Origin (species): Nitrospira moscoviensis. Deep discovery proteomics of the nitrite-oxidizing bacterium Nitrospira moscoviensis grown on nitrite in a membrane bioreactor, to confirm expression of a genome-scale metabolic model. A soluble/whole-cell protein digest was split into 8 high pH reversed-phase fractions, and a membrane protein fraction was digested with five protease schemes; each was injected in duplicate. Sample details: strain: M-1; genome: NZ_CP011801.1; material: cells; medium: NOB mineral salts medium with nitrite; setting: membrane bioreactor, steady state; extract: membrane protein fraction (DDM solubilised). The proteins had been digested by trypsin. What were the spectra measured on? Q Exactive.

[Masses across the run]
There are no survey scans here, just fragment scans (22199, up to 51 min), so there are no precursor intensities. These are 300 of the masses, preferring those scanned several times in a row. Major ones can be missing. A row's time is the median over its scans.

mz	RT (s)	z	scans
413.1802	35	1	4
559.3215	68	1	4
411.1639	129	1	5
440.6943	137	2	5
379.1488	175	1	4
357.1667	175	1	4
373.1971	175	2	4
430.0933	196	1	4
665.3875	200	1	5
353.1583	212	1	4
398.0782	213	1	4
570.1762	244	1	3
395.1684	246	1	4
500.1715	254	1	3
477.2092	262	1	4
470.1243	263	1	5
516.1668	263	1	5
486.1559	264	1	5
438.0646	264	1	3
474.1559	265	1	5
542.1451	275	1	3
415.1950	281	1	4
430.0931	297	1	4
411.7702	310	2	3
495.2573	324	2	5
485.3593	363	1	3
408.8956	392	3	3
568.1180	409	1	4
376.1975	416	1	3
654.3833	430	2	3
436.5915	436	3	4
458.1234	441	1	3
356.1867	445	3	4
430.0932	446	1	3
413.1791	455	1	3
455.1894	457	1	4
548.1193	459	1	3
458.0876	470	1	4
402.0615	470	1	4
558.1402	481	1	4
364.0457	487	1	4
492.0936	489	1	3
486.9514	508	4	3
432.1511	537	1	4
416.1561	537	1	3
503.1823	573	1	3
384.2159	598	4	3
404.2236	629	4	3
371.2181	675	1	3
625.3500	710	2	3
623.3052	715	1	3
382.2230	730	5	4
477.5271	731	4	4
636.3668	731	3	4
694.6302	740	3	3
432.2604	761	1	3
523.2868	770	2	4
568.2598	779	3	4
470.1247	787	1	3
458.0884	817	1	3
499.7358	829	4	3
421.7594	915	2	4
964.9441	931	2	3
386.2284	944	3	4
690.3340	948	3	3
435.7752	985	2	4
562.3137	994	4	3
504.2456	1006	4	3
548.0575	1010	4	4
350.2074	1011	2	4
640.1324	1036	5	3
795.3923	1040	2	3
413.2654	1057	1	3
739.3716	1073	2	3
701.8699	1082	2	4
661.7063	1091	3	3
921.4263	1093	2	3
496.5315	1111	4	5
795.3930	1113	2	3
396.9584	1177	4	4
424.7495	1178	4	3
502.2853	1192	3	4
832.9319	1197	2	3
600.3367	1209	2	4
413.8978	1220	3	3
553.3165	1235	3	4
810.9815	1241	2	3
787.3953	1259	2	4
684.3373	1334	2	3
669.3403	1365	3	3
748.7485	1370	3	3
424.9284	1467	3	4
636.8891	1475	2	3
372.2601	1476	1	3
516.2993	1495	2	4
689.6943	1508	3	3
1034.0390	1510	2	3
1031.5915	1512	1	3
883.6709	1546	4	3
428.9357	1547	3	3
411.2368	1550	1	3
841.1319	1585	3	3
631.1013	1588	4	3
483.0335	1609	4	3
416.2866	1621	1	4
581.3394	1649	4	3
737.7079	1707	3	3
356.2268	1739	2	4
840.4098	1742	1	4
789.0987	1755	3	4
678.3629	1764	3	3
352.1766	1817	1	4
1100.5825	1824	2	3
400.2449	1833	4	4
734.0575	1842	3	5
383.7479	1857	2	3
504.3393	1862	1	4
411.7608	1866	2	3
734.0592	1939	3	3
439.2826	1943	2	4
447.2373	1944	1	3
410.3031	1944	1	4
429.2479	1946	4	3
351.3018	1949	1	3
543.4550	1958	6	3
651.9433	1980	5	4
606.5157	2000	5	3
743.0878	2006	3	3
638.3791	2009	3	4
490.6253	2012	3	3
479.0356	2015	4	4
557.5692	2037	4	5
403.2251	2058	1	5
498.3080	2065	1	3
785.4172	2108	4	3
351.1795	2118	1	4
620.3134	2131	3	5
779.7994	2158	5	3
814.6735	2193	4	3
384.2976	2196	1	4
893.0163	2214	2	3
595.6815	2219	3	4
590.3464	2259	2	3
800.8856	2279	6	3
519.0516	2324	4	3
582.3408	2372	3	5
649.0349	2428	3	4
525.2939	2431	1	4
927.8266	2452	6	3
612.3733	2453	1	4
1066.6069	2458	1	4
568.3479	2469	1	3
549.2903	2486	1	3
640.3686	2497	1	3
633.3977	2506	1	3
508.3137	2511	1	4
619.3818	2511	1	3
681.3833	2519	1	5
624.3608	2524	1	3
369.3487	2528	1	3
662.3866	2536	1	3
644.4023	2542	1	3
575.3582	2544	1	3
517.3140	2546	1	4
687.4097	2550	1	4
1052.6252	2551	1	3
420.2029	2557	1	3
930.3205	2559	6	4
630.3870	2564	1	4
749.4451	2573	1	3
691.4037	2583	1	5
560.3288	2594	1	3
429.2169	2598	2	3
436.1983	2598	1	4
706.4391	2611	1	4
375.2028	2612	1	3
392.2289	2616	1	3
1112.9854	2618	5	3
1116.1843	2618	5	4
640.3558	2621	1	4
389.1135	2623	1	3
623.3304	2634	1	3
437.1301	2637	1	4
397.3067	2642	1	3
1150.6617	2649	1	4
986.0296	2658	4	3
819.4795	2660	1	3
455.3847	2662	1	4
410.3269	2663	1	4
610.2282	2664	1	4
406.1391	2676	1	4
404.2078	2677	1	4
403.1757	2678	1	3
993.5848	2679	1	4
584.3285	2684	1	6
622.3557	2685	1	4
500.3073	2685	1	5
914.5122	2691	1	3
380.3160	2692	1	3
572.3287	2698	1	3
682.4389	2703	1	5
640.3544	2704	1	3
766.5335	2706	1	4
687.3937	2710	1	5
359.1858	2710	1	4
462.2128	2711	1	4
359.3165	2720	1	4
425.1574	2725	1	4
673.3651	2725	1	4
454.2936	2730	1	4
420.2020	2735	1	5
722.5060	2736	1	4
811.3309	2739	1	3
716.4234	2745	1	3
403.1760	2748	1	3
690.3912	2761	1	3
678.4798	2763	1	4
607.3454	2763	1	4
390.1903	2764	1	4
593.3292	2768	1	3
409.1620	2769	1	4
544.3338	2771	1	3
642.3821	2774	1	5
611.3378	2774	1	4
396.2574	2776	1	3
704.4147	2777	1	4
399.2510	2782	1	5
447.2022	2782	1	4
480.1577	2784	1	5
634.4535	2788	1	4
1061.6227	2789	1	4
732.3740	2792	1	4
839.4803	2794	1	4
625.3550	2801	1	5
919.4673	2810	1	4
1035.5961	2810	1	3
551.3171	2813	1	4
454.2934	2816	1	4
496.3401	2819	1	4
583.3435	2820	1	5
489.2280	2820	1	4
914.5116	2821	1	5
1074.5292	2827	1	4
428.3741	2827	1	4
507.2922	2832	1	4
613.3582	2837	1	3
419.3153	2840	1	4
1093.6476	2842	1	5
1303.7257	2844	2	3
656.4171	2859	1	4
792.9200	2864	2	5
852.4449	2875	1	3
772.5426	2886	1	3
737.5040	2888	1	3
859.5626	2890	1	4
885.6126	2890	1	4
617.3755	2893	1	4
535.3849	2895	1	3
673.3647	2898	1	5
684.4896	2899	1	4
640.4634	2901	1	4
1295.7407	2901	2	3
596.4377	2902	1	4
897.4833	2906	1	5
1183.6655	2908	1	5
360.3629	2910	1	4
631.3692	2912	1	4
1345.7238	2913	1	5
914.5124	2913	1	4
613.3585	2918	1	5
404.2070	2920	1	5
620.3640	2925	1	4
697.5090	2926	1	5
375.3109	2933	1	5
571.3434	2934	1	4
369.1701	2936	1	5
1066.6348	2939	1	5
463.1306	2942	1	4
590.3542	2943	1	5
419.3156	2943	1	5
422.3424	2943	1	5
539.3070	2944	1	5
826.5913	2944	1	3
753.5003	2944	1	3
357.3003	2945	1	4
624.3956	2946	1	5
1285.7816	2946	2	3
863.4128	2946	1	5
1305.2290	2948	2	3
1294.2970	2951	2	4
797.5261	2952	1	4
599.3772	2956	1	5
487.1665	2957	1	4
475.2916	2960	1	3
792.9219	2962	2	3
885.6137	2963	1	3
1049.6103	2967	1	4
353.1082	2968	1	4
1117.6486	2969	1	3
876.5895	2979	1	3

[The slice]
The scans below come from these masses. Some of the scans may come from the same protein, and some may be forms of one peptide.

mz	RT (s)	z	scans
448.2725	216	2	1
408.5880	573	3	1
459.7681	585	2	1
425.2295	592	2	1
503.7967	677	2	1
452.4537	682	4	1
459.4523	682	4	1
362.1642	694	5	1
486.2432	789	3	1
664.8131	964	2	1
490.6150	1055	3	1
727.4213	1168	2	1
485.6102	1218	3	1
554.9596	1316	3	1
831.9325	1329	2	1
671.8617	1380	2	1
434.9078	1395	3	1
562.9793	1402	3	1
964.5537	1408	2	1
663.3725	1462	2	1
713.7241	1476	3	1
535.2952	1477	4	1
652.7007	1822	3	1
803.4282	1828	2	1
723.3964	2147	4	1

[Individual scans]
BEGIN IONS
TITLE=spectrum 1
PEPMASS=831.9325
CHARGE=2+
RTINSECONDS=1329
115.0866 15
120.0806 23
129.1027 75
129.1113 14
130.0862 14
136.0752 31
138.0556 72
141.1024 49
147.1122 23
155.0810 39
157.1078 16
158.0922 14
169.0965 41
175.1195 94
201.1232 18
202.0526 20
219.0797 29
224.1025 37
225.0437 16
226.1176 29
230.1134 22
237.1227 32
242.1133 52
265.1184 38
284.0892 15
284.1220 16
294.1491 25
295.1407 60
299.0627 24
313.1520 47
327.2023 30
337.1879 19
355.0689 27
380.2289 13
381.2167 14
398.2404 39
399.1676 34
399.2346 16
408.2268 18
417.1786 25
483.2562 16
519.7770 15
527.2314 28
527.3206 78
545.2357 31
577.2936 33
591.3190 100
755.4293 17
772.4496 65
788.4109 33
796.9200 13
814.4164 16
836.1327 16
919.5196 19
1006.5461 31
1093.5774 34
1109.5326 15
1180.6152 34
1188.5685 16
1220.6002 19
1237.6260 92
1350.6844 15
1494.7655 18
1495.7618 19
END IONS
First choice: APGSIGSSSFPSRVWK (0.99)
Protein: Large ribosomal subunit protein uL3 (rplC, A0A0K2G9U3)
Matched peaks:
immonium F	120.0806
y1-H2O	129.1027
y1-NH3	130.0862
a2	141.1024
y1	147.1122
b2	169.0965
internal PGS-H2O	224.1025
b3	226.1176
internal PGS	242.1133
b4-H2O	295.1407
b4	313.1520
b5-H2O	408.2268
b6	483.2562
y6-NH3	755.4293
y6	772.4496
y7	919.5196
y8	1006.5461
y9	1093.5774
y10	1180.6152
y11-NH3	1220.6002
y11	1237.6260
y14	1494.7655
y14 isotope	1495.7618

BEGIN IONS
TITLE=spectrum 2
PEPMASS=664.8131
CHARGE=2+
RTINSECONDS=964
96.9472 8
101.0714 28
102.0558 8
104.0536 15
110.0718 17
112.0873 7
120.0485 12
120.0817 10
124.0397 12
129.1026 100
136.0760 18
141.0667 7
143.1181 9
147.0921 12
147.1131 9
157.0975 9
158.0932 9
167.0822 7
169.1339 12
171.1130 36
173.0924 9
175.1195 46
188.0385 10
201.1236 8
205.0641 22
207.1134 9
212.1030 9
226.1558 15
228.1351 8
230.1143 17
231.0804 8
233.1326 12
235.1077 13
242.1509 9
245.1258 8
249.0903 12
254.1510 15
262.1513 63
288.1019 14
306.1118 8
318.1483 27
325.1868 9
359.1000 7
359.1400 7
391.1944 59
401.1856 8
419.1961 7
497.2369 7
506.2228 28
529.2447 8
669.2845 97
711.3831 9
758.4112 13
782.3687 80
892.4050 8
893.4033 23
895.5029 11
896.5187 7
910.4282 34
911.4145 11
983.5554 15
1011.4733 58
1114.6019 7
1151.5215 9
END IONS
First choice: LGM(+15.99)TQIYDESR (0.99)
Protein: Large ribosomal subunit protein uL3 (rplC, A0A0K2G9U3)
Matched peaks:
immonium Q	101.0714
immonium E	102.0558
immonium M	104.0536
immonium R-NH3	112.0873
immonium Y	136.0760
a2	143.1181
y1-NH3	158.0932
b2	171.1130
y1	175.1195
internal GM(+15.99)	205.0641
internal TQ-H2O	212.1030
internal TQ	230.1143
internal M(+15.99)T-H2O	231.0804
internal QI	242.1509
y2-NH3	245.1258
internal M(+15.99)T	249.0903
b3-CH4SO	254.1510
y2	262.1513
internal GM(+15.99)T-H2O	288.1019
internal GM(+15.99)T	306.1118
b3	318.1483
y3	391.1944
b4-H2O	401.1856
b4	419.1961
y8-H2O^2	497.2369
y4	506.2228
b5-H2O	529.2447
y5	669.2845
y6	782.3687
y7-NH3	893.4033
y7	910.4282
y8	1011.4733

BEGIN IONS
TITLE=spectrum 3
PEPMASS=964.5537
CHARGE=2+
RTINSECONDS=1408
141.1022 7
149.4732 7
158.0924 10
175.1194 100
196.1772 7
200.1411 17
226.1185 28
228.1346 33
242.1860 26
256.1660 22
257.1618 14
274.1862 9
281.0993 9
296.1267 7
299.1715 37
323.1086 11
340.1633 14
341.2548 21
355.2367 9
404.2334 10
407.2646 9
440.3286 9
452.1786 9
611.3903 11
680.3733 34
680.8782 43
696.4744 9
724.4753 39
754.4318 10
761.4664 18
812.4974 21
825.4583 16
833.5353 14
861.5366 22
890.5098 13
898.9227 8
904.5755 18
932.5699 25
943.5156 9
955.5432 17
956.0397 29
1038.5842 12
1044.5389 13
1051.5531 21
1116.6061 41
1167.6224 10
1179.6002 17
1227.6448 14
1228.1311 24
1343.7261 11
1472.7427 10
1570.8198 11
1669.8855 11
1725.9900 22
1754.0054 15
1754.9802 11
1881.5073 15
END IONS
First choice: LKVVESRPEENLLFVR (0.99)
Protein: Large ribosomal subunit protein uL3 (rplC, A0A0K2G9U3)
Matched peaks:
y1-NH3	158.0924
y1	175.1194
internal NL-CO	200.1411
internal NL	228.1346
b2	242.1860
y2-NH3	257.1618
y2	274.1862
b3	341.2548
y3-NH3	404.2334
b4	440.3286
y11^2	680.3733
y11^2 isotope	680.8782
b13^2	754.4318
y6	761.4664
b7	812.4974
y7	890.5098
precursor-H2O^2	955.5432
precursor-NH3^2	956.0397
b9	1038.5842
y9	1116.6061
b10	1167.6224
y13-NH3	1570.8198
y14-NH3	1669.8855
a15	1725.9900
b15	1754.0054

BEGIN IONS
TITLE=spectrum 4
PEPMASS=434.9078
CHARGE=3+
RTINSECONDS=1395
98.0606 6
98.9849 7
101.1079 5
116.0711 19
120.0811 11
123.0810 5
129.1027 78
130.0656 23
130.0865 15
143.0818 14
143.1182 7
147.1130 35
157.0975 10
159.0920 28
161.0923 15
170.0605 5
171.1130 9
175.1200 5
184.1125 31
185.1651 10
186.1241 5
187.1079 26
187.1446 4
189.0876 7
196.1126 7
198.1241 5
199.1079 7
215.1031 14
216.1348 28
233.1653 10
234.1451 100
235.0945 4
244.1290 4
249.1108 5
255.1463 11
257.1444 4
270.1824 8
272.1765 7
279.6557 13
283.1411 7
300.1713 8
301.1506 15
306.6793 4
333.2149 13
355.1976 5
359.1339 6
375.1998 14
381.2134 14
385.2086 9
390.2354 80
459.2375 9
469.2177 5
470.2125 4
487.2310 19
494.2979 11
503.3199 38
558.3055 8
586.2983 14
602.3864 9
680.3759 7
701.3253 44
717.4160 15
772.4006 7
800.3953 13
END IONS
First choice: KGDWVDVIGVSK (0.99)
Protein: Large ribosomal subunit protein uL3 (rplC, A0A0K2G9U3)
Matched peaks:
a1	101.1079
y1-H2O	129.1027
y1-NH3	130.0865
internal IG-CO	143.1182
y1	147.1130
internal GV	157.0975
immonium W	159.0920
internal IG	171.1130
b2	186.1241
y4-NH3^2	187.1079
internal VD	215.1031
y2-H2O	216.1348
y2	234.1451
internal GVS	244.1290
internal VIG	270.1824
b3-H2O	283.1411
b3	301.1506
y3	333.2149
internal GDW	359.1339
internal DVIG	385.2086
y4	390.2354
a4	459.2375
b4-H2O	469.2177
b4	487.2310
y5	503.3199
a5	558.3055
b5	586.2983
y6	602.3864
b6	701.3253
y7	717.4160
a7	772.4006
b7	800.3953

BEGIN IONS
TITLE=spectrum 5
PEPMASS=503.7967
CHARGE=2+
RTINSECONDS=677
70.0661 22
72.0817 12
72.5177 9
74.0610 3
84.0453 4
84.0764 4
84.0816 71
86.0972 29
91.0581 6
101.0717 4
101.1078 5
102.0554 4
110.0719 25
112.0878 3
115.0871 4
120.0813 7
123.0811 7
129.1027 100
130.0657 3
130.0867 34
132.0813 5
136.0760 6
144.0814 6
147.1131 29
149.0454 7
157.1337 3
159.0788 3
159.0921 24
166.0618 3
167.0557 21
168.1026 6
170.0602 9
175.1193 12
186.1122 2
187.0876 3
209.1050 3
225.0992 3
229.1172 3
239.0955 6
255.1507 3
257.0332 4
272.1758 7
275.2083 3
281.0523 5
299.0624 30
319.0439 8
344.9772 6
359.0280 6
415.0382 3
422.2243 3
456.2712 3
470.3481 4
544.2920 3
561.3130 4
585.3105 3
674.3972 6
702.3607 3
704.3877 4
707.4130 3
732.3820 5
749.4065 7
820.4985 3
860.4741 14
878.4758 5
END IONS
First choice: WLREFKK (0.99)
Protein: Large ribosomal subunit protein uL3 (rplC, A0A0K2G9U3)
Matched peaks:
immonium E-H2O	84.0453
immonium K-NH3	84.0816
immonium L/I	86.0972
immonium K	101.1078
immonium E	102.0554
immonium R-NH3	112.0878
immonium F	120.0813
y1-H2O	129.1027
y1-NH3	130.0867
y1	147.1131
immonium W	159.0921
a2	272.1758
y2	275.2083
b6-NH3^2	422.2243
b3	456.2712
internal REFK	561.3130
b4	585.3105
a5	704.3877
y5	707.4130
b5	732.3820
y6	820.4985
b6	860.4741

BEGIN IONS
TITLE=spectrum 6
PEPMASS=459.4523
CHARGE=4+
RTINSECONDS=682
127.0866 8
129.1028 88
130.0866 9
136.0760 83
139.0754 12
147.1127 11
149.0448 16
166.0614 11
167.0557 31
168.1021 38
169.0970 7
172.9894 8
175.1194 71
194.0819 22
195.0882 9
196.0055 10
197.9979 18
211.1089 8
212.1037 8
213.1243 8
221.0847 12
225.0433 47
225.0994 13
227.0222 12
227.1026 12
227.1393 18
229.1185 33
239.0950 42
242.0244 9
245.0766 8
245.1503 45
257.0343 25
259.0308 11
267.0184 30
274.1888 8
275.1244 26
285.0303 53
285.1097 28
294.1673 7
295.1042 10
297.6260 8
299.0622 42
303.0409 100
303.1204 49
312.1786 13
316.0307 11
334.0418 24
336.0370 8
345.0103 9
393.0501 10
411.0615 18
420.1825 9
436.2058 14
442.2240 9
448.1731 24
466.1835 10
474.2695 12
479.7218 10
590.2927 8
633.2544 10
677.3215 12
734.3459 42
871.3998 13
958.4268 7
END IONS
First choice: (+27.99)-HHYAGGPESHGSMFHR (0.90)
Protein: Large ribosomal subunit protein uL3 (rplC, A0A0K2G9U3)
Matched peaks:
immonium Y	136.0760
b1	166.0614
y1	175.1194
internal GGP	212.1037
a2	275.1244
b2-H2O	285.1097
y2-H2O	294.1673
b5^2	297.6260
b2	303.1204
y2	312.1786
y7^2	436.2058
y3-NH3	442.2240
b3-H2O	448.1731
b3	466.1835
y8^2	479.7218
y4	590.2927
b6-H2O	633.2544
y5	677.3215
y6	734.3459
y7	871.3998
y8	958.4268

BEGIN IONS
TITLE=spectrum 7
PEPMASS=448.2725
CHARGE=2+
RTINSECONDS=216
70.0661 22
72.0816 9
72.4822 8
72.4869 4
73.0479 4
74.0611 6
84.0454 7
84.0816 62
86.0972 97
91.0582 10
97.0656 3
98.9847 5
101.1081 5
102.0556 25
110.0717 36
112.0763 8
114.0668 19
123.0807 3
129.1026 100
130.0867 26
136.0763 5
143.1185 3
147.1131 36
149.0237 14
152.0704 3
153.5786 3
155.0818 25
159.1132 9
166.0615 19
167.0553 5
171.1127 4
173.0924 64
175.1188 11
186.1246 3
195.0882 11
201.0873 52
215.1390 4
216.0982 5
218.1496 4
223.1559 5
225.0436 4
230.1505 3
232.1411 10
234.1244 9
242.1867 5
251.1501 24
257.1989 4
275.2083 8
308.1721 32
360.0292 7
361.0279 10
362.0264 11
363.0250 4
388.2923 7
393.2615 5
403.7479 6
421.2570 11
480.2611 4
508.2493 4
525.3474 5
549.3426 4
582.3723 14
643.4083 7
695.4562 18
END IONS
First choice: AELGHLKK (0.99)
Protein: Large ribosomal subunit protein uL3 (rplC, A0A0K2G9U3)
Matched peaks:
immonium E-H2O	84.0454
immonium K-NH3	84.0816
immonium L/I	86.0972
immonium K	101.1081
immonium E	102.0556
immonium H	110.0717
y1-H2O	129.1026
y1-NH3	130.0867
y1	147.1131
a2	173.0924
b2	201.0873
y2-H2O	257.1989
y2	275.2083
internal LGH	308.1721
y3	388.2923
y7-H2O^2	403.7479
internal LGHL	421.2570
b5	508.2493
y4	525.3474
y5	582.3723
y6	695.4562

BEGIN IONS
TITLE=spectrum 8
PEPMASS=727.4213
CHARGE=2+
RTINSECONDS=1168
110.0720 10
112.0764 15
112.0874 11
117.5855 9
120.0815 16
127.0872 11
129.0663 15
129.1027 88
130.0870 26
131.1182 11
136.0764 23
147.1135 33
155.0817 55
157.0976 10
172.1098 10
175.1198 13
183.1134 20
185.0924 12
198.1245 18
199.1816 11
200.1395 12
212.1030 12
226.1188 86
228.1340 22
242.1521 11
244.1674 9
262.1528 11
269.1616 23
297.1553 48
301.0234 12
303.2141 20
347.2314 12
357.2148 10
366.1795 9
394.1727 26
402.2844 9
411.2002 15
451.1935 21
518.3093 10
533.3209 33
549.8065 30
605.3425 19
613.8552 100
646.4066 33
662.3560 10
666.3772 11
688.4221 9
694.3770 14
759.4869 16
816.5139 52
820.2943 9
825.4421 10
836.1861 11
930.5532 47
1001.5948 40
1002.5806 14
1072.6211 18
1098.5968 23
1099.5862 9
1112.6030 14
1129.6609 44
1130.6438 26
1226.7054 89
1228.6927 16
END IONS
First choice: GAVPGAANGLIMVRK (0.99)
Protein: Large ribosomal subunit protein uL3 (rplC, A0A0K2G9U3)
Matched peaks:
immonium R-NH3	112.0874
internal PG-CO	127.0872
b2	129.0663
y1-H2O	129.1027
y1-NH3	130.0870
y1	147.1135
internal PG	155.0817
a3	200.1395
internal PGA	226.1188
b3	228.1340
internal PGAA	297.1553
y2	303.2141
y3	402.2844
internal PGAAN	411.2002
y4	533.3209
y12-NH3^2	605.3425
y12^2	613.8552
y5	646.4066
y6	759.4869
y7	816.5139
y8	930.5532
y9	1001.5948
y10	1072.6211
y11	1129.6609
y12	1226.7054

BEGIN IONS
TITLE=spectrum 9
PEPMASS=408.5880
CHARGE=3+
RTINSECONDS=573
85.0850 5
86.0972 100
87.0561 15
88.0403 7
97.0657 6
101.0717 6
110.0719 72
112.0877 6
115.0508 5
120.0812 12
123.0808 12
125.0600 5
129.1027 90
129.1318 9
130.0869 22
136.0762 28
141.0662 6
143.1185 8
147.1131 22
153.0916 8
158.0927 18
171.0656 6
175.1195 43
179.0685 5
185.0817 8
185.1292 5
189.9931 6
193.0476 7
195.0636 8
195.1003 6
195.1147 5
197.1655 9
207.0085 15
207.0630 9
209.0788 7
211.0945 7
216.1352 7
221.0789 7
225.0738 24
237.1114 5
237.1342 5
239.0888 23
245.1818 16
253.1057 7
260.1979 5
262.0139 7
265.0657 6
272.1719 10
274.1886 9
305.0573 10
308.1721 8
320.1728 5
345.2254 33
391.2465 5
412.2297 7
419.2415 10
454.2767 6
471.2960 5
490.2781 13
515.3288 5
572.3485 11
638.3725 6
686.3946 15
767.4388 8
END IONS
First choice: KLSKAELGHLK (0.90)
Protein: Large ribosomal subunit protein uL3 (rplC, A0A0K2G9U3)
Matched peaks:
immonium L/I	86.0972
immonium H	110.0719
y1-H2O	129.1027
y1-NH3	130.0869
y1	147.1131
y2	260.1979
internal LGH	308.1721
y4	454.2767
y7	767.4388

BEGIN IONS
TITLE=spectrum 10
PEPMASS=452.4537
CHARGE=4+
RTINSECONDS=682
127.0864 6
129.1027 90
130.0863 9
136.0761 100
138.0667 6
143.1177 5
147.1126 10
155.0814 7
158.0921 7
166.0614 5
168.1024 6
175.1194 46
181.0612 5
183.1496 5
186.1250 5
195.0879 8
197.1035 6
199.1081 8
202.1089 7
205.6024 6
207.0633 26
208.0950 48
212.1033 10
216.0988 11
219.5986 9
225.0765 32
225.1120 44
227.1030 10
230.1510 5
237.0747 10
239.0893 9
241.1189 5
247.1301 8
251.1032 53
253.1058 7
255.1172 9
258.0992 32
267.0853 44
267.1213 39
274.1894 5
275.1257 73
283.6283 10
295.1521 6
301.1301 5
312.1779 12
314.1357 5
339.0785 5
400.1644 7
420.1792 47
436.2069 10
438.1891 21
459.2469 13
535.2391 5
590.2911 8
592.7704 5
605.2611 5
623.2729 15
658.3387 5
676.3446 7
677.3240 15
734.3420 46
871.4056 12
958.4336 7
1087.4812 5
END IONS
Against scan 6, this peptide measures about 27.99 Da lighter. Recurring here: scan 6's y1, y2, y4, y5, y6, y7, y7^2 and y8. Moved by the same mass, divided by the ion's charge: scan 6's b2 to 275.1257, b3 to 438.1891, b5^2 to 283.6283.
First choice: HHYAGGPESHGSMFHR (0.99)
Protein: Large ribosomal subunit protein uL3 (rplC, A0A0K2G9U3)
Matched peaks:
internal GP-CO	127.0864
immonium Y	136.0761
b2^2	138.0667
internal GP	155.0814
y1-NH3	158.0921
y1	175.1194
internal HG	195.0879
internal PE-CO	199.1081
internal GGP	212.1033
b3^2	219.5986
internal PE	227.1030
a2	247.1301
b4^2	255.1172
b2	275.1257
b5^2	283.6283
y2-NH3	295.1521
internal HY	301.1301
y2	312.1779
internal PES	314.1357
b3-H2O	420.1792
y7^2	436.2069
b3	438.1891
y3	459.2469
y9-H2O^2	535.2391
y4	590.2911
y10^2	592.7704
b6-H2O	605.2611
b6	623.2729
y5	677.3240
y6	734.3420
y7	871.4056
y8	958.4336
y9	1087.4812

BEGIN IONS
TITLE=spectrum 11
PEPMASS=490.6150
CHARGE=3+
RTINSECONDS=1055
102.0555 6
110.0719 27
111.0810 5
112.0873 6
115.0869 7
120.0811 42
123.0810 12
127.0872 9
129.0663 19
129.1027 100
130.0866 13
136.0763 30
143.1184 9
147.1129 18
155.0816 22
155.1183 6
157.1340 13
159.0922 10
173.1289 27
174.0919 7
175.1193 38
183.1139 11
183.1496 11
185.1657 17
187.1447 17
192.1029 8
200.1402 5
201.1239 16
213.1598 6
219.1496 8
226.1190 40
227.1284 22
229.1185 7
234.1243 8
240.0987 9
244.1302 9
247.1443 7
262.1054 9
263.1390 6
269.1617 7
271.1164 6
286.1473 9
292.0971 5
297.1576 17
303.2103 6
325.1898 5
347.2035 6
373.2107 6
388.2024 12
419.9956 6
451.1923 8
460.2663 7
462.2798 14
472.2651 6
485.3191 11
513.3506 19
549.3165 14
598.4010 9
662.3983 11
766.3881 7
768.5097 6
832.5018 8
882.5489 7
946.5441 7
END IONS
Relative to scan 8, this peptide measures about 16.00 Da heavier. Recurring here: scan 8's b2, y1 and y2. Shifted by that mass: scan 8's y4 to 549.3165, y5 to 662.3983, y7 to 832.5018, y8 to 946.5441.
First choice: GAVPGAANGLIM(+15.99)VRK (0.90)
Protein: Large ribosomal subunit protein uL3 (rplC, A0A0K2G9U3)
Matched peaks:
immonium R-NH3	112.0873
b2	129.0663
y1-H2O	129.1027
y1-NH3	130.0866
y1	147.1129
a3	200.1402
y2	303.2103
b4	325.1898
y4-CH4SO	485.3191
y4	549.3165
y5-CH4SO	598.4010
y5	662.3983
y7-CH4SO	768.5097
y7	832.5018
y8-CH4SO	882.5489
y8	946.5441

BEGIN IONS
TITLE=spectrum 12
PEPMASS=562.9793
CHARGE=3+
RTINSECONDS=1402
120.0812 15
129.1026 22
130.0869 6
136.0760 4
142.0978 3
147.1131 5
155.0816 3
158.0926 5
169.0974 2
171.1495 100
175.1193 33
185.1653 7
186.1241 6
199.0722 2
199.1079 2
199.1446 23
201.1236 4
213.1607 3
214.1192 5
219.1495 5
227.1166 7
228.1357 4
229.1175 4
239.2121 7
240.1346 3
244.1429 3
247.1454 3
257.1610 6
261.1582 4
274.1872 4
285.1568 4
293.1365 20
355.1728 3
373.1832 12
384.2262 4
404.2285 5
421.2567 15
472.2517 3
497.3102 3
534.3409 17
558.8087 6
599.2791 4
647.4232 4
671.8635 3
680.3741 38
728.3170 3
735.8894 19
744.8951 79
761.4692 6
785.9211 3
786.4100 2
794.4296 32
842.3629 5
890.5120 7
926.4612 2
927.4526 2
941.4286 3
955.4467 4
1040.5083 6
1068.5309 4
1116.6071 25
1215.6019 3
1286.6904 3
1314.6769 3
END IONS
Relative to scan 3, this peptide measures about 241.18 Da lighter. Recurring here: scan 3's y1, y2, y6, y7, y9 and y11^2. Shifted by that mass: that scan's b10 to 926.4612 (b8 here).
First choice: VVESRPEENLLFVR (0.99)
Protein: Large ribosomal subunit protein uL3 (rplC, A0A0K2G9U3)
Matched peaks:
immonium F	120.0812
y1-NH3	158.0926
a2	171.1495
y1	175.1193
b2	199.1446
internal VE-CO	201.1236
internal FV-CO	219.1495
internal NL	228.1357
internal VE	229.1175
internal SR	244.1429
internal FV	247.1454
y2-NH3	257.1610
internal LF	261.1582
y2	274.1872
internal ESR-H2O	355.1728
internal ESR	373.1832
y3-NH3	404.2285
y3	421.2567
internal VESR	472.2517
y4	534.3409
y9^2	558.8087
y5	647.4232
y11-NH3^2	671.8635
y11^2	680.3741
y12-H2O^2	735.8894
y12^2	744.8951
y6	761.4692
y13-NH3^2	785.9211
y13^2	794.4296
y7	890.5120
b8	926.4612
b9	1040.5083
y9	1116.6071

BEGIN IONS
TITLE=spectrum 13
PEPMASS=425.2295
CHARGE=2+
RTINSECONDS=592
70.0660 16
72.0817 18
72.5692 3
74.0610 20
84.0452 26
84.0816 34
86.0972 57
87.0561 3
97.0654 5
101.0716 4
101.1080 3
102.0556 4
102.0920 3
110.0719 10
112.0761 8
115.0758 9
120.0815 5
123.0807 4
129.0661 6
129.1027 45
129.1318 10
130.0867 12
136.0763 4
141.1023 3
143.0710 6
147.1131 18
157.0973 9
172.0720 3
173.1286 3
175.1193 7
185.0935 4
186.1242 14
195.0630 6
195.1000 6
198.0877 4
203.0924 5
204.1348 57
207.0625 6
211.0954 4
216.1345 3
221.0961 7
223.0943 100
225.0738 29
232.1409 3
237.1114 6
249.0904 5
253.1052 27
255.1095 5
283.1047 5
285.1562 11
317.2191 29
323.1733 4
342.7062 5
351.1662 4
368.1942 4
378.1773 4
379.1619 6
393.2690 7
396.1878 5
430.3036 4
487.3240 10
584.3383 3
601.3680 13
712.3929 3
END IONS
First choice: M(+15.99)TNGLLGK (0.99)
Protein: Large ribosomal subunit protein uL3 (rplC, A0A0K2G9U3)
Matched peaks:
immonium T	74.0610
immonium K-NH3	84.0816
immonium L/I	86.0972
immonium N	87.0561
immonium K	101.1080
y1-H2O	129.1027
y1-NH3	130.0867
y1	147.1131
b2-CH4SO	185.0935
y2-H2O	186.1242
y2	204.1348
a2	221.0961
b2	249.0904
internal NGL	285.1562
y3	317.2191
y7-H2O^2	342.7062
y4	430.3036
y5	487.3240
y6-NH3	584.3383
y6	601.3680

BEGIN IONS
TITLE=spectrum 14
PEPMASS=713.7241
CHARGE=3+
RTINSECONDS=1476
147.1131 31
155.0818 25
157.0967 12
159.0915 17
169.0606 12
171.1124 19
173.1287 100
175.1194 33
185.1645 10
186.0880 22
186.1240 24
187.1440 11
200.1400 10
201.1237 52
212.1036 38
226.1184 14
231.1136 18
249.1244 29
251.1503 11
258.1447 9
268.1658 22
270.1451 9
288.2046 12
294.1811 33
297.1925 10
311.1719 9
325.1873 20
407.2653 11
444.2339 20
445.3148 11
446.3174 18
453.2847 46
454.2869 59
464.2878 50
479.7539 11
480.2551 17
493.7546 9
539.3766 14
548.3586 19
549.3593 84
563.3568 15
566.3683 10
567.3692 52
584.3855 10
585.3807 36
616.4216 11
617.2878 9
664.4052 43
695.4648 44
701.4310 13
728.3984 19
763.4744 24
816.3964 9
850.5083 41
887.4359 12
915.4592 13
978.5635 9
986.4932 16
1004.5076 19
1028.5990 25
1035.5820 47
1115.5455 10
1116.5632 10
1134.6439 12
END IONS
First choice: EFKKDGEVAVGQSVTVGIFK as its M+1 isotope (0.99)
Protein: Large ribosomal subunit protein uL3 (rplC, A0A0K2G9U3)
Matched peaks:
y1	147.1131
a2	249.1244
internal TVG	258.1447
y2	294.1811
y3	407.2653
y4	464.2878
b9-H2O^2	493.7546
y5	563.3568
y6	664.4052
y7	763.4744
b7-H2O	816.3964
y8	850.5083
b8-H2O	915.4592
y9	978.5635
b9-H2O	986.4932
b9	1004.5076
y10	1035.5820
y11	1134.6439

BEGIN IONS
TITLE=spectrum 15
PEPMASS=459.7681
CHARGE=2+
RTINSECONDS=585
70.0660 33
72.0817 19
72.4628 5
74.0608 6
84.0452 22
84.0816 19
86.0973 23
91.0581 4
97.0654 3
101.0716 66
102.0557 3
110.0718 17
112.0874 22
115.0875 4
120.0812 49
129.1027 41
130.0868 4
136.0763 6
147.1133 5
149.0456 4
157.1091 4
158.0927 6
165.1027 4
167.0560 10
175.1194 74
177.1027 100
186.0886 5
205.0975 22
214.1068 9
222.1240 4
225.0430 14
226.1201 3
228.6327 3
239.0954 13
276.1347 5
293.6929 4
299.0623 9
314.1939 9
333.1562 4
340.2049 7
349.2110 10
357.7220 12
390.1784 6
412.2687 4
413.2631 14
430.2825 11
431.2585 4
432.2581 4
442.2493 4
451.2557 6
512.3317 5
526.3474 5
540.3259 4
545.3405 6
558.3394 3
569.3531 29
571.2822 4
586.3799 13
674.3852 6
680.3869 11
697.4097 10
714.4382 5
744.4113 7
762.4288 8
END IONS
First choice: GFQGVVRR (0.99)
Protein: Large ribosomal subunit protein uL3 (rplC, A0A0K2G9U3)
Matched peaks:
immonium V	72.0817
immonium Q-NH3	84.0452
immonium Q	101.0716
immonium R-NH3	112.0874
immonium F	120.0812
y1-H2O	157.1091
y1-NH3	158.0927
y1	175.1194
a2	177.1027
internal QG	186.0886
b2	205.0975
internal FQ	276.1347
y5^2	293.6929
y2-NH3	314.1939
b3	333.1562
y6-NH3^2	349.2110
y6^2	357.7220
b4	390.1784
internal GVVR	412.2687
y3-NH3	413.2631
y7^2	431.2585
precursor-NH3^2	451.2557
y4-NH3	512.3317
y5-NH3	569.3531
y5	586.3799
y6-NH3	697.4097
y6	714.4382
b7	744.4113

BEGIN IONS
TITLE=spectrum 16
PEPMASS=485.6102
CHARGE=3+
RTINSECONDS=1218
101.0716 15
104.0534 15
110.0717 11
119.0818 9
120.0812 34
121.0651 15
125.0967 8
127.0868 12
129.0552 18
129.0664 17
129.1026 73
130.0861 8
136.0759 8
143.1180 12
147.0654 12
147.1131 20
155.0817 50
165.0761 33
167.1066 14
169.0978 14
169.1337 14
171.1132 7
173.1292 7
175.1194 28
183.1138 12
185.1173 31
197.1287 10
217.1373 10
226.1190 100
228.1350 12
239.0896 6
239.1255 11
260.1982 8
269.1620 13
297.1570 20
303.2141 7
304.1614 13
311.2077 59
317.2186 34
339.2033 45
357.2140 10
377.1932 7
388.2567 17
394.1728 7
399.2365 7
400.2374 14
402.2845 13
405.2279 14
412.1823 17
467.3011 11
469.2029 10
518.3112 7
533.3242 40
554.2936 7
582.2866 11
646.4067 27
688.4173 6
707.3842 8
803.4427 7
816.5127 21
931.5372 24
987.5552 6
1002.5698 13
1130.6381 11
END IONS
Against scan 8, the neutral mass is about 0.98 Da heavier. Shared peaks include that scan's b2, b3, y1, y2, y3, y4, y5 and y7. Moved by the same mass: that scan's y8 to 931.5372, y9 to 1002.5698, y11 to 1130.6381.
First choice: GAVPGAAN(+0.98)GLIMVRK (0.99)
Protein: Large ribosomal subunit protein uL3 (rplC, A0A0K2G9U3)
Matched peaks:
a2	101.0716
immonium M	104.0534
b2	129.0664
y1-H2O	129.1026
y1-NH3	130.0861
y1	147.1131
internal PGA	226.1190
b3	228.1350
internal PGAA	297.1570
y2	303.2141
y3	402.2845
internal PGAAN(+0.98)	412.1823
internal PGAAN(+0.98)G	469.2029
y4	533.3242
y5	646.4067
y7	816.5127
y8	931.5372
y9	1002.5698
y11	1130.6381

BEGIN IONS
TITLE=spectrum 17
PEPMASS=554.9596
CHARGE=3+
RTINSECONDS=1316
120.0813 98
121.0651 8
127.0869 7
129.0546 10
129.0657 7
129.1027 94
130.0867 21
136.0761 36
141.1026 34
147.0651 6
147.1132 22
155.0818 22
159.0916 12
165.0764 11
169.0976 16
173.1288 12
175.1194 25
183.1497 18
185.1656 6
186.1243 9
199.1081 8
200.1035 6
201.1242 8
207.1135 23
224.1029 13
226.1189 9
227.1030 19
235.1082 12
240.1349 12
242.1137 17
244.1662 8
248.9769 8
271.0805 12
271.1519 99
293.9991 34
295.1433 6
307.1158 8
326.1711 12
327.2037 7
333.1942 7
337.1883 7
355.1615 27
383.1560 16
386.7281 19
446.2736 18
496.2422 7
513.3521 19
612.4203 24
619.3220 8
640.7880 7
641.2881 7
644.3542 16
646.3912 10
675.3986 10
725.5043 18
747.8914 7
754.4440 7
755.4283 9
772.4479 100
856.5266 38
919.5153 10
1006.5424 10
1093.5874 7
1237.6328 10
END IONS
The same neutral mass as scan 1, at another charge and at about the same time. The peaks in common include that scan's b2, b3, y1, y6, y7, y8, y9 and y11.
First choice: APGSIGSSSFPSRVWK (0.99)
Protein: Large ribosomal subunit protein uL3 (rplC, A0A0K2G9U3)
Matched peaks:
immonium F	120.0813
y1-H2O	129.1027
y1-NH3	130.0867
a2	141.1026
y1	147.1132
immonium W	159.0916
b2	169.0976
internal PGS-H2O	224.1029
b3	226.1189
internal PGS	242.1137
b4-H2O	295.1433
y2	333.1942
y6^2	386.7281
y11^2	619.3220
y5	675.3986
y14^2	747.8914
y6-H2O	754.4440
y6-NH3	755.4283
y6	772.4479
y7	919.5153
y8	1006.5424
y9	1093.5874
y11	1237.6328

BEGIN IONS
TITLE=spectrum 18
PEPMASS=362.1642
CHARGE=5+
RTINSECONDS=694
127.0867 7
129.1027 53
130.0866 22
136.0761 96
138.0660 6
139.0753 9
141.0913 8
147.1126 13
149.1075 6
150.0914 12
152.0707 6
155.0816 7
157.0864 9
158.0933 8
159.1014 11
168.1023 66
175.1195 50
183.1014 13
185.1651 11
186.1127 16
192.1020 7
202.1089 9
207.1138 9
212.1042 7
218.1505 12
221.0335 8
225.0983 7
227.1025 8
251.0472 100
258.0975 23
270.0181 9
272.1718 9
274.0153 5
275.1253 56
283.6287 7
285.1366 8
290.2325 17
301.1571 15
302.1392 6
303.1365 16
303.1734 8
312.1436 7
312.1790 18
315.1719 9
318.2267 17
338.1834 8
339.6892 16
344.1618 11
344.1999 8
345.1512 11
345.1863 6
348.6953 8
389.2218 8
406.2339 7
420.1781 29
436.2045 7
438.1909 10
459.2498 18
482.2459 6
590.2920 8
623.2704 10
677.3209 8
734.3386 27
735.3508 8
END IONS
The same neutral mass as scan 10, in a different charge state and at about the same time. The peaks in common include scan 10's b6, y1, y2, y3, y4, y5, y6 and y7^2.
First choice: HHYAGGPESHGSMFHR (0.99)
Protein: Large ribosomal subunit protein uL3 (rplC, A0A0K2G9U3)
Matched peaks:
immonium Y	136.0761
b2^2	138.0660
y1-NH3	158.0933
y1	175.1195
internal GGP	212.1042
b2	275.1253
b5^2	283.6287
b6-H2O^2	303.1365
b6^2	312.1436
y2	312.1790
b3-H2O	420.1781
y7^2	436.2045
b3	438.1909
y3	459.2498
y4	590.2920
b6	623.2704
y5	677.3209
y6	734.3386

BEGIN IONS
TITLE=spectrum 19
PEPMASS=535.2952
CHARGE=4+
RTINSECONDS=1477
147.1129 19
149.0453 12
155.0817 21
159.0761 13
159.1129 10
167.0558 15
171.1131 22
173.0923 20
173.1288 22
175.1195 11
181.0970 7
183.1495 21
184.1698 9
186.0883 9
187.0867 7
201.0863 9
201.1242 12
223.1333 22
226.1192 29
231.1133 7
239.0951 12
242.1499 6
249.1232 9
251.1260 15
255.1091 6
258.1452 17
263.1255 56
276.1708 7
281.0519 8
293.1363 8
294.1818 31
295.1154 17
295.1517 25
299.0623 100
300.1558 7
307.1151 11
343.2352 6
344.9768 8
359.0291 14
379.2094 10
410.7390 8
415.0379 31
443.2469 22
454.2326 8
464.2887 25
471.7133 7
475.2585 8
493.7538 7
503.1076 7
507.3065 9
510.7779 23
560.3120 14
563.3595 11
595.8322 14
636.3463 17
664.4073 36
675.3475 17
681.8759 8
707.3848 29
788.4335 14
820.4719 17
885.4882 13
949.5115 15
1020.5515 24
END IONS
First choice: EFKKDGEVAVGQSVTVGIFK (0.90)
Protein: Large ribosomal subunit protein uL3 (rplC, A0A0K2G9U3)
Matched peaks:
y1	147.1129
a2	249.1232
y2-H2O	276.1708
y2	294.1818
y4	464.2887
b9-H2O^2	493.7538
y5	563.3595
y6	664.4073

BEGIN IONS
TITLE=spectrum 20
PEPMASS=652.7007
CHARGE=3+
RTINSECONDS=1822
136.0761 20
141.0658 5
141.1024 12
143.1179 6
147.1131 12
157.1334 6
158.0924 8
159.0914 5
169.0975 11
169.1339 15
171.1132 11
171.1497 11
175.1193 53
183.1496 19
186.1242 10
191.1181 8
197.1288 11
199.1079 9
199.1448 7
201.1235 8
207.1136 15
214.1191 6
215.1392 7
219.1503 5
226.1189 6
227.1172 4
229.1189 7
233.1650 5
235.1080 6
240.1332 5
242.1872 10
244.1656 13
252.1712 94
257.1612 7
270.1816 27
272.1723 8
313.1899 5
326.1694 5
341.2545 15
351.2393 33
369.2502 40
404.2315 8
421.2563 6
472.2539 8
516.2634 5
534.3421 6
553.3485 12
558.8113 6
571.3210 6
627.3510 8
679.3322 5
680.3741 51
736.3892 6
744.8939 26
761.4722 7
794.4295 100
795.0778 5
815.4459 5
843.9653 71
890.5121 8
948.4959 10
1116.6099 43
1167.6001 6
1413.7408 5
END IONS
Compared with scan 3, this peptide measures about 27.99 Da heavier. Recurring here: scan 3's y1, y6, y7, y9 and y11^2. Moved by the same mass: that scan's b2 to 270.1816, b3 to 369.2502.
First choice: (+27.99)-LKVVESRPEENLLFVR (0.85)
Protein: Large ribosomal subunit protein uL3 (rplC, A0A0K2G9U3)
Matched peaks:
y1-NH3	158.0924
internal VV-CO	171.1497
y1	175.1193
internal VV	199.1448
internal VE-CO	201.1235
internal VE	229.1189
a2	242.1872
b2-H2O	252.1712
y2-NH3	257.1612
b2	270.1816
a3	341.2545
b3-H2O	351.2393
b3	369.2502
y3-NH3	404.2315
y3	421.2563
internal VESR	472.2539
y4	534.3421
y9^2	558.8113
y11^2	680.3741
y12-NH3^2	736.3892
y12^2	744.8939
y6	761.4722
y13^2	794.4295
y14^2	843.9653
y7	890.5121
y9	1116.6099

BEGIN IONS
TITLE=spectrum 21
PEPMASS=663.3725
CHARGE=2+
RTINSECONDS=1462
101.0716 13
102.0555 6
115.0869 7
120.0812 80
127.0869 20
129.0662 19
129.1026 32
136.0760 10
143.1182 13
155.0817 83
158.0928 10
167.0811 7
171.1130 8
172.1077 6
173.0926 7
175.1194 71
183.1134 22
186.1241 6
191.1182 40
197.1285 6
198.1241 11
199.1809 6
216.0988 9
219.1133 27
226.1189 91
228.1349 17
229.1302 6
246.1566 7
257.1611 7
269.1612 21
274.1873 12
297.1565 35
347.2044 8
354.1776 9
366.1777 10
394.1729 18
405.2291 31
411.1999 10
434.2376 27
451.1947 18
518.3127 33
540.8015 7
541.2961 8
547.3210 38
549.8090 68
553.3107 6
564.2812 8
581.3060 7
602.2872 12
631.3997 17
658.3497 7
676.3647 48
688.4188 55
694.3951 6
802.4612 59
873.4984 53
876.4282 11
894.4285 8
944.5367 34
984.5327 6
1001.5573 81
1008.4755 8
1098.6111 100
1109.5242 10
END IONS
Relative to scan 8, the neutral mass is about 128.10 Da lighter. The peaks in common include that scan's b2 and b3. Moved by the same mass: that scan's y2 to 175.1194 (y1 here), y3 to 274.1873 (y2 here), y4 to 405.2291 (y3 here), y5 to 518.3127 (y4 here), y6 to 631.3997 (y5 here).
First choice: GAVPGAANGLIMVR (0.99)
Protein: Large ribosomal subunit protein uL3 (rplC, A0A0K2G9U3)
Matched peaks:
a2	101.0716
internal PG-CO	127.0869
b2	129.0662
internal AV-CO	143.1182
internal PG	155.0817
y1-NH3	158.0928
internal AV	171.1130
y1	175.1194
internal VP	197.1285
internal PGA	226.1189
b3	228.1349
y2-NH3	257.1611
y2	274.1873
internal PGAA	297.1565
y3	405.2291
internal PGAAN	411.1999
y4	518.3127
y11-NH3^2	541.2961
y11^2	549.8090
y5	631.3997
y6	688.4188
y7	802.4612
y8	873.4984
y9	944.5367
y10-NH3	984.5327
y10	1001.5573
y11	1098.6111

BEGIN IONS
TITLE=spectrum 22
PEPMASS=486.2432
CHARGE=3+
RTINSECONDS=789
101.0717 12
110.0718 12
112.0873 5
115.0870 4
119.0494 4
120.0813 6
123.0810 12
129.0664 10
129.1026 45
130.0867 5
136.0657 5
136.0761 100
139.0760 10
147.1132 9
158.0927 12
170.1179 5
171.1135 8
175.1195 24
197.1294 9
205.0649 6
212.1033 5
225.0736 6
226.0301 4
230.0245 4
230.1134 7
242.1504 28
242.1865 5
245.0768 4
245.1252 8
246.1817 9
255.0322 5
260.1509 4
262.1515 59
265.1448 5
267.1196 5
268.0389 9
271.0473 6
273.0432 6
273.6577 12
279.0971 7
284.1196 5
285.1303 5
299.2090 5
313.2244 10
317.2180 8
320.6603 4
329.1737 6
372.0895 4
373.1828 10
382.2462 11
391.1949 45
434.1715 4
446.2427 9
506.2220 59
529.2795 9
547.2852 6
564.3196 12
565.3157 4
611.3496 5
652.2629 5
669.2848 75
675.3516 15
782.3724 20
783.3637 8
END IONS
Relative to scan 2, this peptide measures about 128.10 Da heavier. The peaks in common include scan 2's y1, y2, y3, y4, y5 and y6. Moved by the same mass: scan 2's b2 to 299.2090 (b3 here), b3 to 446.2427 (b4 here).
First choice: KLGM(+15.99)TQIYDESR (0.99)
Protein: Large ribosomal subunit protein uL3 (rplC, A0A0K2G9U3)
Matched peaks:
immonium Q	101.0717
immonium R-NH3	112.0873
immonium Y	136.0761
y1-NH3	158.0927
internal LG	171.1135
y1	175.1195
internal GM(+15.99)	205.0649
internal TQ-H2O	212.1033
internal TQ	230.1134
internal QI	242.1504
b2	242.1865
internal DE	245.0768
y2-NH3	245.1252
y2	262.1515
b5-H2O^2	265.1448
internal YD	279.0971
b3	299.2090
b6-H2O^2	329.1737
y3-H2O	373.1828
b4-CH4SO	382.2462
y3	391.1949
internal GM(+15.99)TQ	434.1715
b4	446.2427
y4	506.2220
b5-H2O	529.2795
b6-CH4SO	611.3496
y5-NH3	652.2629
y5	669.2848
b6	675.3516
y6	782.3724

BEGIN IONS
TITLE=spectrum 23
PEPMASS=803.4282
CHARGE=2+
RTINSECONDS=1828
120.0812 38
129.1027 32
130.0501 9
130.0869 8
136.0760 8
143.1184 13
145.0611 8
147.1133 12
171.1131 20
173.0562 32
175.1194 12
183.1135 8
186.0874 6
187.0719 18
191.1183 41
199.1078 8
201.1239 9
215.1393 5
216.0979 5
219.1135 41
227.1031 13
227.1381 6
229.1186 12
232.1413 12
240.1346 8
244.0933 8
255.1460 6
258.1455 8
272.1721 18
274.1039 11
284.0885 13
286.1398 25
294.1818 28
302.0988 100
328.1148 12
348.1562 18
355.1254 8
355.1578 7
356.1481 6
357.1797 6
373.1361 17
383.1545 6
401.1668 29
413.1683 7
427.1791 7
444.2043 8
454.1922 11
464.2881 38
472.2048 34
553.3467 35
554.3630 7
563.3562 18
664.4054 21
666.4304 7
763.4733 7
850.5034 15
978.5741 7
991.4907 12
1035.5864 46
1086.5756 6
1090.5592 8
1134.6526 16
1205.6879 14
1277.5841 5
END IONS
Against scan 19, this peptide measures about 532.31 Da lighter. Shared peaks include that scan's y1, y2, y4, y5 and y6.
First choice: DGEVAVGQSVTVGIFK (0.99)
Protein: Large ribosomal subunit protein uL3 (rplC, A0A0K2G9U3)
Matched peaks:
immonium F	120.0812
y1-H2O	129.1027
y1-NH3	130.0869
internal VA-CO	143.1184
a2	145.0611
y1	147.1133
internal VA	171.1131
b2	173.0562
internal VT-H2O	183.1135
internal GQ	186.0874
internal GE	187.0719
internal VT	201.1239
internal QS	216.0979
internal EV	229.1186
internal TVG-H2O	240.1346
internal TVG	258.1455
a3	274.1039
b3-H2O	284.0885
internal GEV	286.1398
y2	294.1818
b3	302.0988
internal GEVA	357.1797
b4-H2O	383.1545
b4	401.1668
b5-H2O	454.1922
y4	464.2881
b5	472.2048
y5	563.3562
y6	664.4054
y7	763.4733
y8	850.5034
y10	1035.5864
y11	1134.6526
y12	1205.6879

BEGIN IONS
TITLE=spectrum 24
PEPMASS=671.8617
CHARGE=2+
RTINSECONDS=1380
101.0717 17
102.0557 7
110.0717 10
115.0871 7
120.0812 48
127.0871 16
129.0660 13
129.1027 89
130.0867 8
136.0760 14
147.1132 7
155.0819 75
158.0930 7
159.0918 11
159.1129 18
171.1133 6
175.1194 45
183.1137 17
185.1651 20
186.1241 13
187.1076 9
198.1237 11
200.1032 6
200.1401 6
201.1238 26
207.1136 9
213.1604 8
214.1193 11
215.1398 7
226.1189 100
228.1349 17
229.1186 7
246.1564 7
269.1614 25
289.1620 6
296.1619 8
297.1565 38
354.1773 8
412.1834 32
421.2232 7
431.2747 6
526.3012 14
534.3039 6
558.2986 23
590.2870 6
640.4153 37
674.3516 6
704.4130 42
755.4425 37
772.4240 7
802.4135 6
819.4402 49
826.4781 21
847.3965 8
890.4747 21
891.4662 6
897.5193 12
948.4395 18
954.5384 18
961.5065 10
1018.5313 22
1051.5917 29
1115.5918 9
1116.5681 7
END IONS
Against scan 21, the neutral mass is about 16.98 Da heavier. Recurring here: scan 21's b2, b3 and y1. Moved by the same mass: scan 21's y7 to 819.4402, y8 to 890.4747, y9 to 961.5065, y10 to 1018.5313, y11 to 1115.5918.
First choice: GAVPGAAN(+0.98)GLIM(+15.99)VR (0.99)
Protein: Large ribosomal subunit protein uL3 (rplC, A0A0K2G9U3)
Matched peaks:
a2	101.0717
b2	129.0660
y1-NH3	158.0930
y1	175.1194
internal GAA	200.1032
a3	200.1401
internal PGA	226.1189
b3	228.1349
internal PGAA	297.1565
internal PGAAN(+0.98)	412.1834
y3	421.2232
y11-CH4SO^2	526.3012
y4	534.3039
y11^2	558.2986
y6-CH4SO	640.4153
y6	704.4130
y7-CH4SO	755.4425
y7-NH3	802.4135
y7	819.4402
y8-CH4SO	826.4781
y8	890.4747
y9-CH4SO	897.5193
y10-CH4SO	954.5384
y9	961.5065
y10	1018.5313
y11-CH4SO	1051.5917
y11	1115.5918

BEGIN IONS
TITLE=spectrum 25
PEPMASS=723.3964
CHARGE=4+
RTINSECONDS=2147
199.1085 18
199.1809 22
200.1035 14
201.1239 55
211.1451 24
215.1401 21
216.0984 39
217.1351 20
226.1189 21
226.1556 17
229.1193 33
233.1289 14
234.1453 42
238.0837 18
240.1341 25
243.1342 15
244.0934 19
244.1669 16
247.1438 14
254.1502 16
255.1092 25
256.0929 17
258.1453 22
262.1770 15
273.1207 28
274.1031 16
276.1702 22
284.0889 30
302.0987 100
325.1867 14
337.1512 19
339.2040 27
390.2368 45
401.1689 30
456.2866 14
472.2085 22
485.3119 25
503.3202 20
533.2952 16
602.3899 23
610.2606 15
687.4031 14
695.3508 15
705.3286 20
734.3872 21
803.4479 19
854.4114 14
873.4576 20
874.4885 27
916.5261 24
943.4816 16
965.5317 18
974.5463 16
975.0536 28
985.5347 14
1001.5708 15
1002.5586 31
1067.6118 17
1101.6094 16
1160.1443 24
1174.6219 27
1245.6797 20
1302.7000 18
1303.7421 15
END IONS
First choice: DGEVAVGQSVTVGIFKKGDWVDVIGVSK as its M+1 isotope (0.99)
Protein: Large ribosomal subunit protein uL3 (rplC, A0A0K2G9U3)
Matched peaks:
y2	234.1453
internal TVG-H2O	240.1341
internal GQS-H2O	255.1092
internal TVG	258.1453
internal GQS	273.1207
a3	274.1031
b3-H2O	284.0889
b3	302.0987
y4	390.2368
b4	401.1689
b5	472.2085
y5-H2O	485.3119
y5	503.3202
y6	602.3899
y16^2	874.4885
y18-H2O^2	965.5317
y18^2	974.5463
y18^2 isotope	975.0536
y9-NH3	985.5347
y9	1002.5586
y20^2	1067.6118
y22^2	1160.1443
y11	1174.6219
y12	1302.7000

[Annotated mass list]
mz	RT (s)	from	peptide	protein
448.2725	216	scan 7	AELGHLKK	rplC
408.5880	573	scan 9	KLSKAELGHLK	rplC
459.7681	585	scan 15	GFQGVVRR	rplC
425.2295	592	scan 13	M(+15.99)TNGLLGK	rplC
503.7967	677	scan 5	WLREFKK	rplC
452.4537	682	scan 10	HHYAGGPESHGSMFHR	rplC
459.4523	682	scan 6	(+27.99)-HHYAGGPESHGSMFHR	rplC
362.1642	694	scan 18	HHYAGGPESHGSMFHR	rplC
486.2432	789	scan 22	KLGM(+15.99)TQIYDESR	rplC
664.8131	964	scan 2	LGM(+15.99)TQIYDESR	rplC
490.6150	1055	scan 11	GAVPGAANGLIM(+15.99)VRK	rplC
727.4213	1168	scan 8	GAVPGAANGLIMVRK	rplC
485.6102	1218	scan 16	GAVPGAAN(+0.98)GLIMVRK	rplC
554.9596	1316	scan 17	APGSIGSSSFPSRVWK	rplC
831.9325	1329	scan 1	APGSIGSSSFPSRVWK	rplC
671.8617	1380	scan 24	GAVPGAAN(+0.98)GLIM(+15.99)VR	rplC
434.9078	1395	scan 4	KGDWVDVIGVSK	rplC
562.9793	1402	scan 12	VVESRPEENLLFVR	rplC
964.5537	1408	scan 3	LKVVESRPEENLLFVR	rplC
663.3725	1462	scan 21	GAVPGAANGLIMVR	rplC
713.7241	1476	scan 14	EFKKDGEVAVGQSVTVGIFK as its M+1 isotope	rplC
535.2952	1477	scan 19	EFKKDGEVAVGQSVTVGIFK	rplC
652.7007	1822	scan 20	(+27.99)-LKVVESRPEENLLFVR	rplC
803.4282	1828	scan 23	DGEVAVGQSVTVGIFK	rplC
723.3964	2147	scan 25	DGEVAVGQSVTVGIFKKGDWVDVIGVSK as its M+1 isotope	rplC

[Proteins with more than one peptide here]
- Scans 1, 2, 3, 4, 5, 6, 7, 8, 9, 10, 11, 12, 13, 14, 15, 16, 17, 18, 19, 20, 21, 22, 23, 24 and 25: 17 peptides of Large ribosomal subunit protein uL3 (rplC, A0A0K2G9U3). These scans cover residues 1-20, 59-70, 78-112, 115-154 and 172-202 of its 206 residues.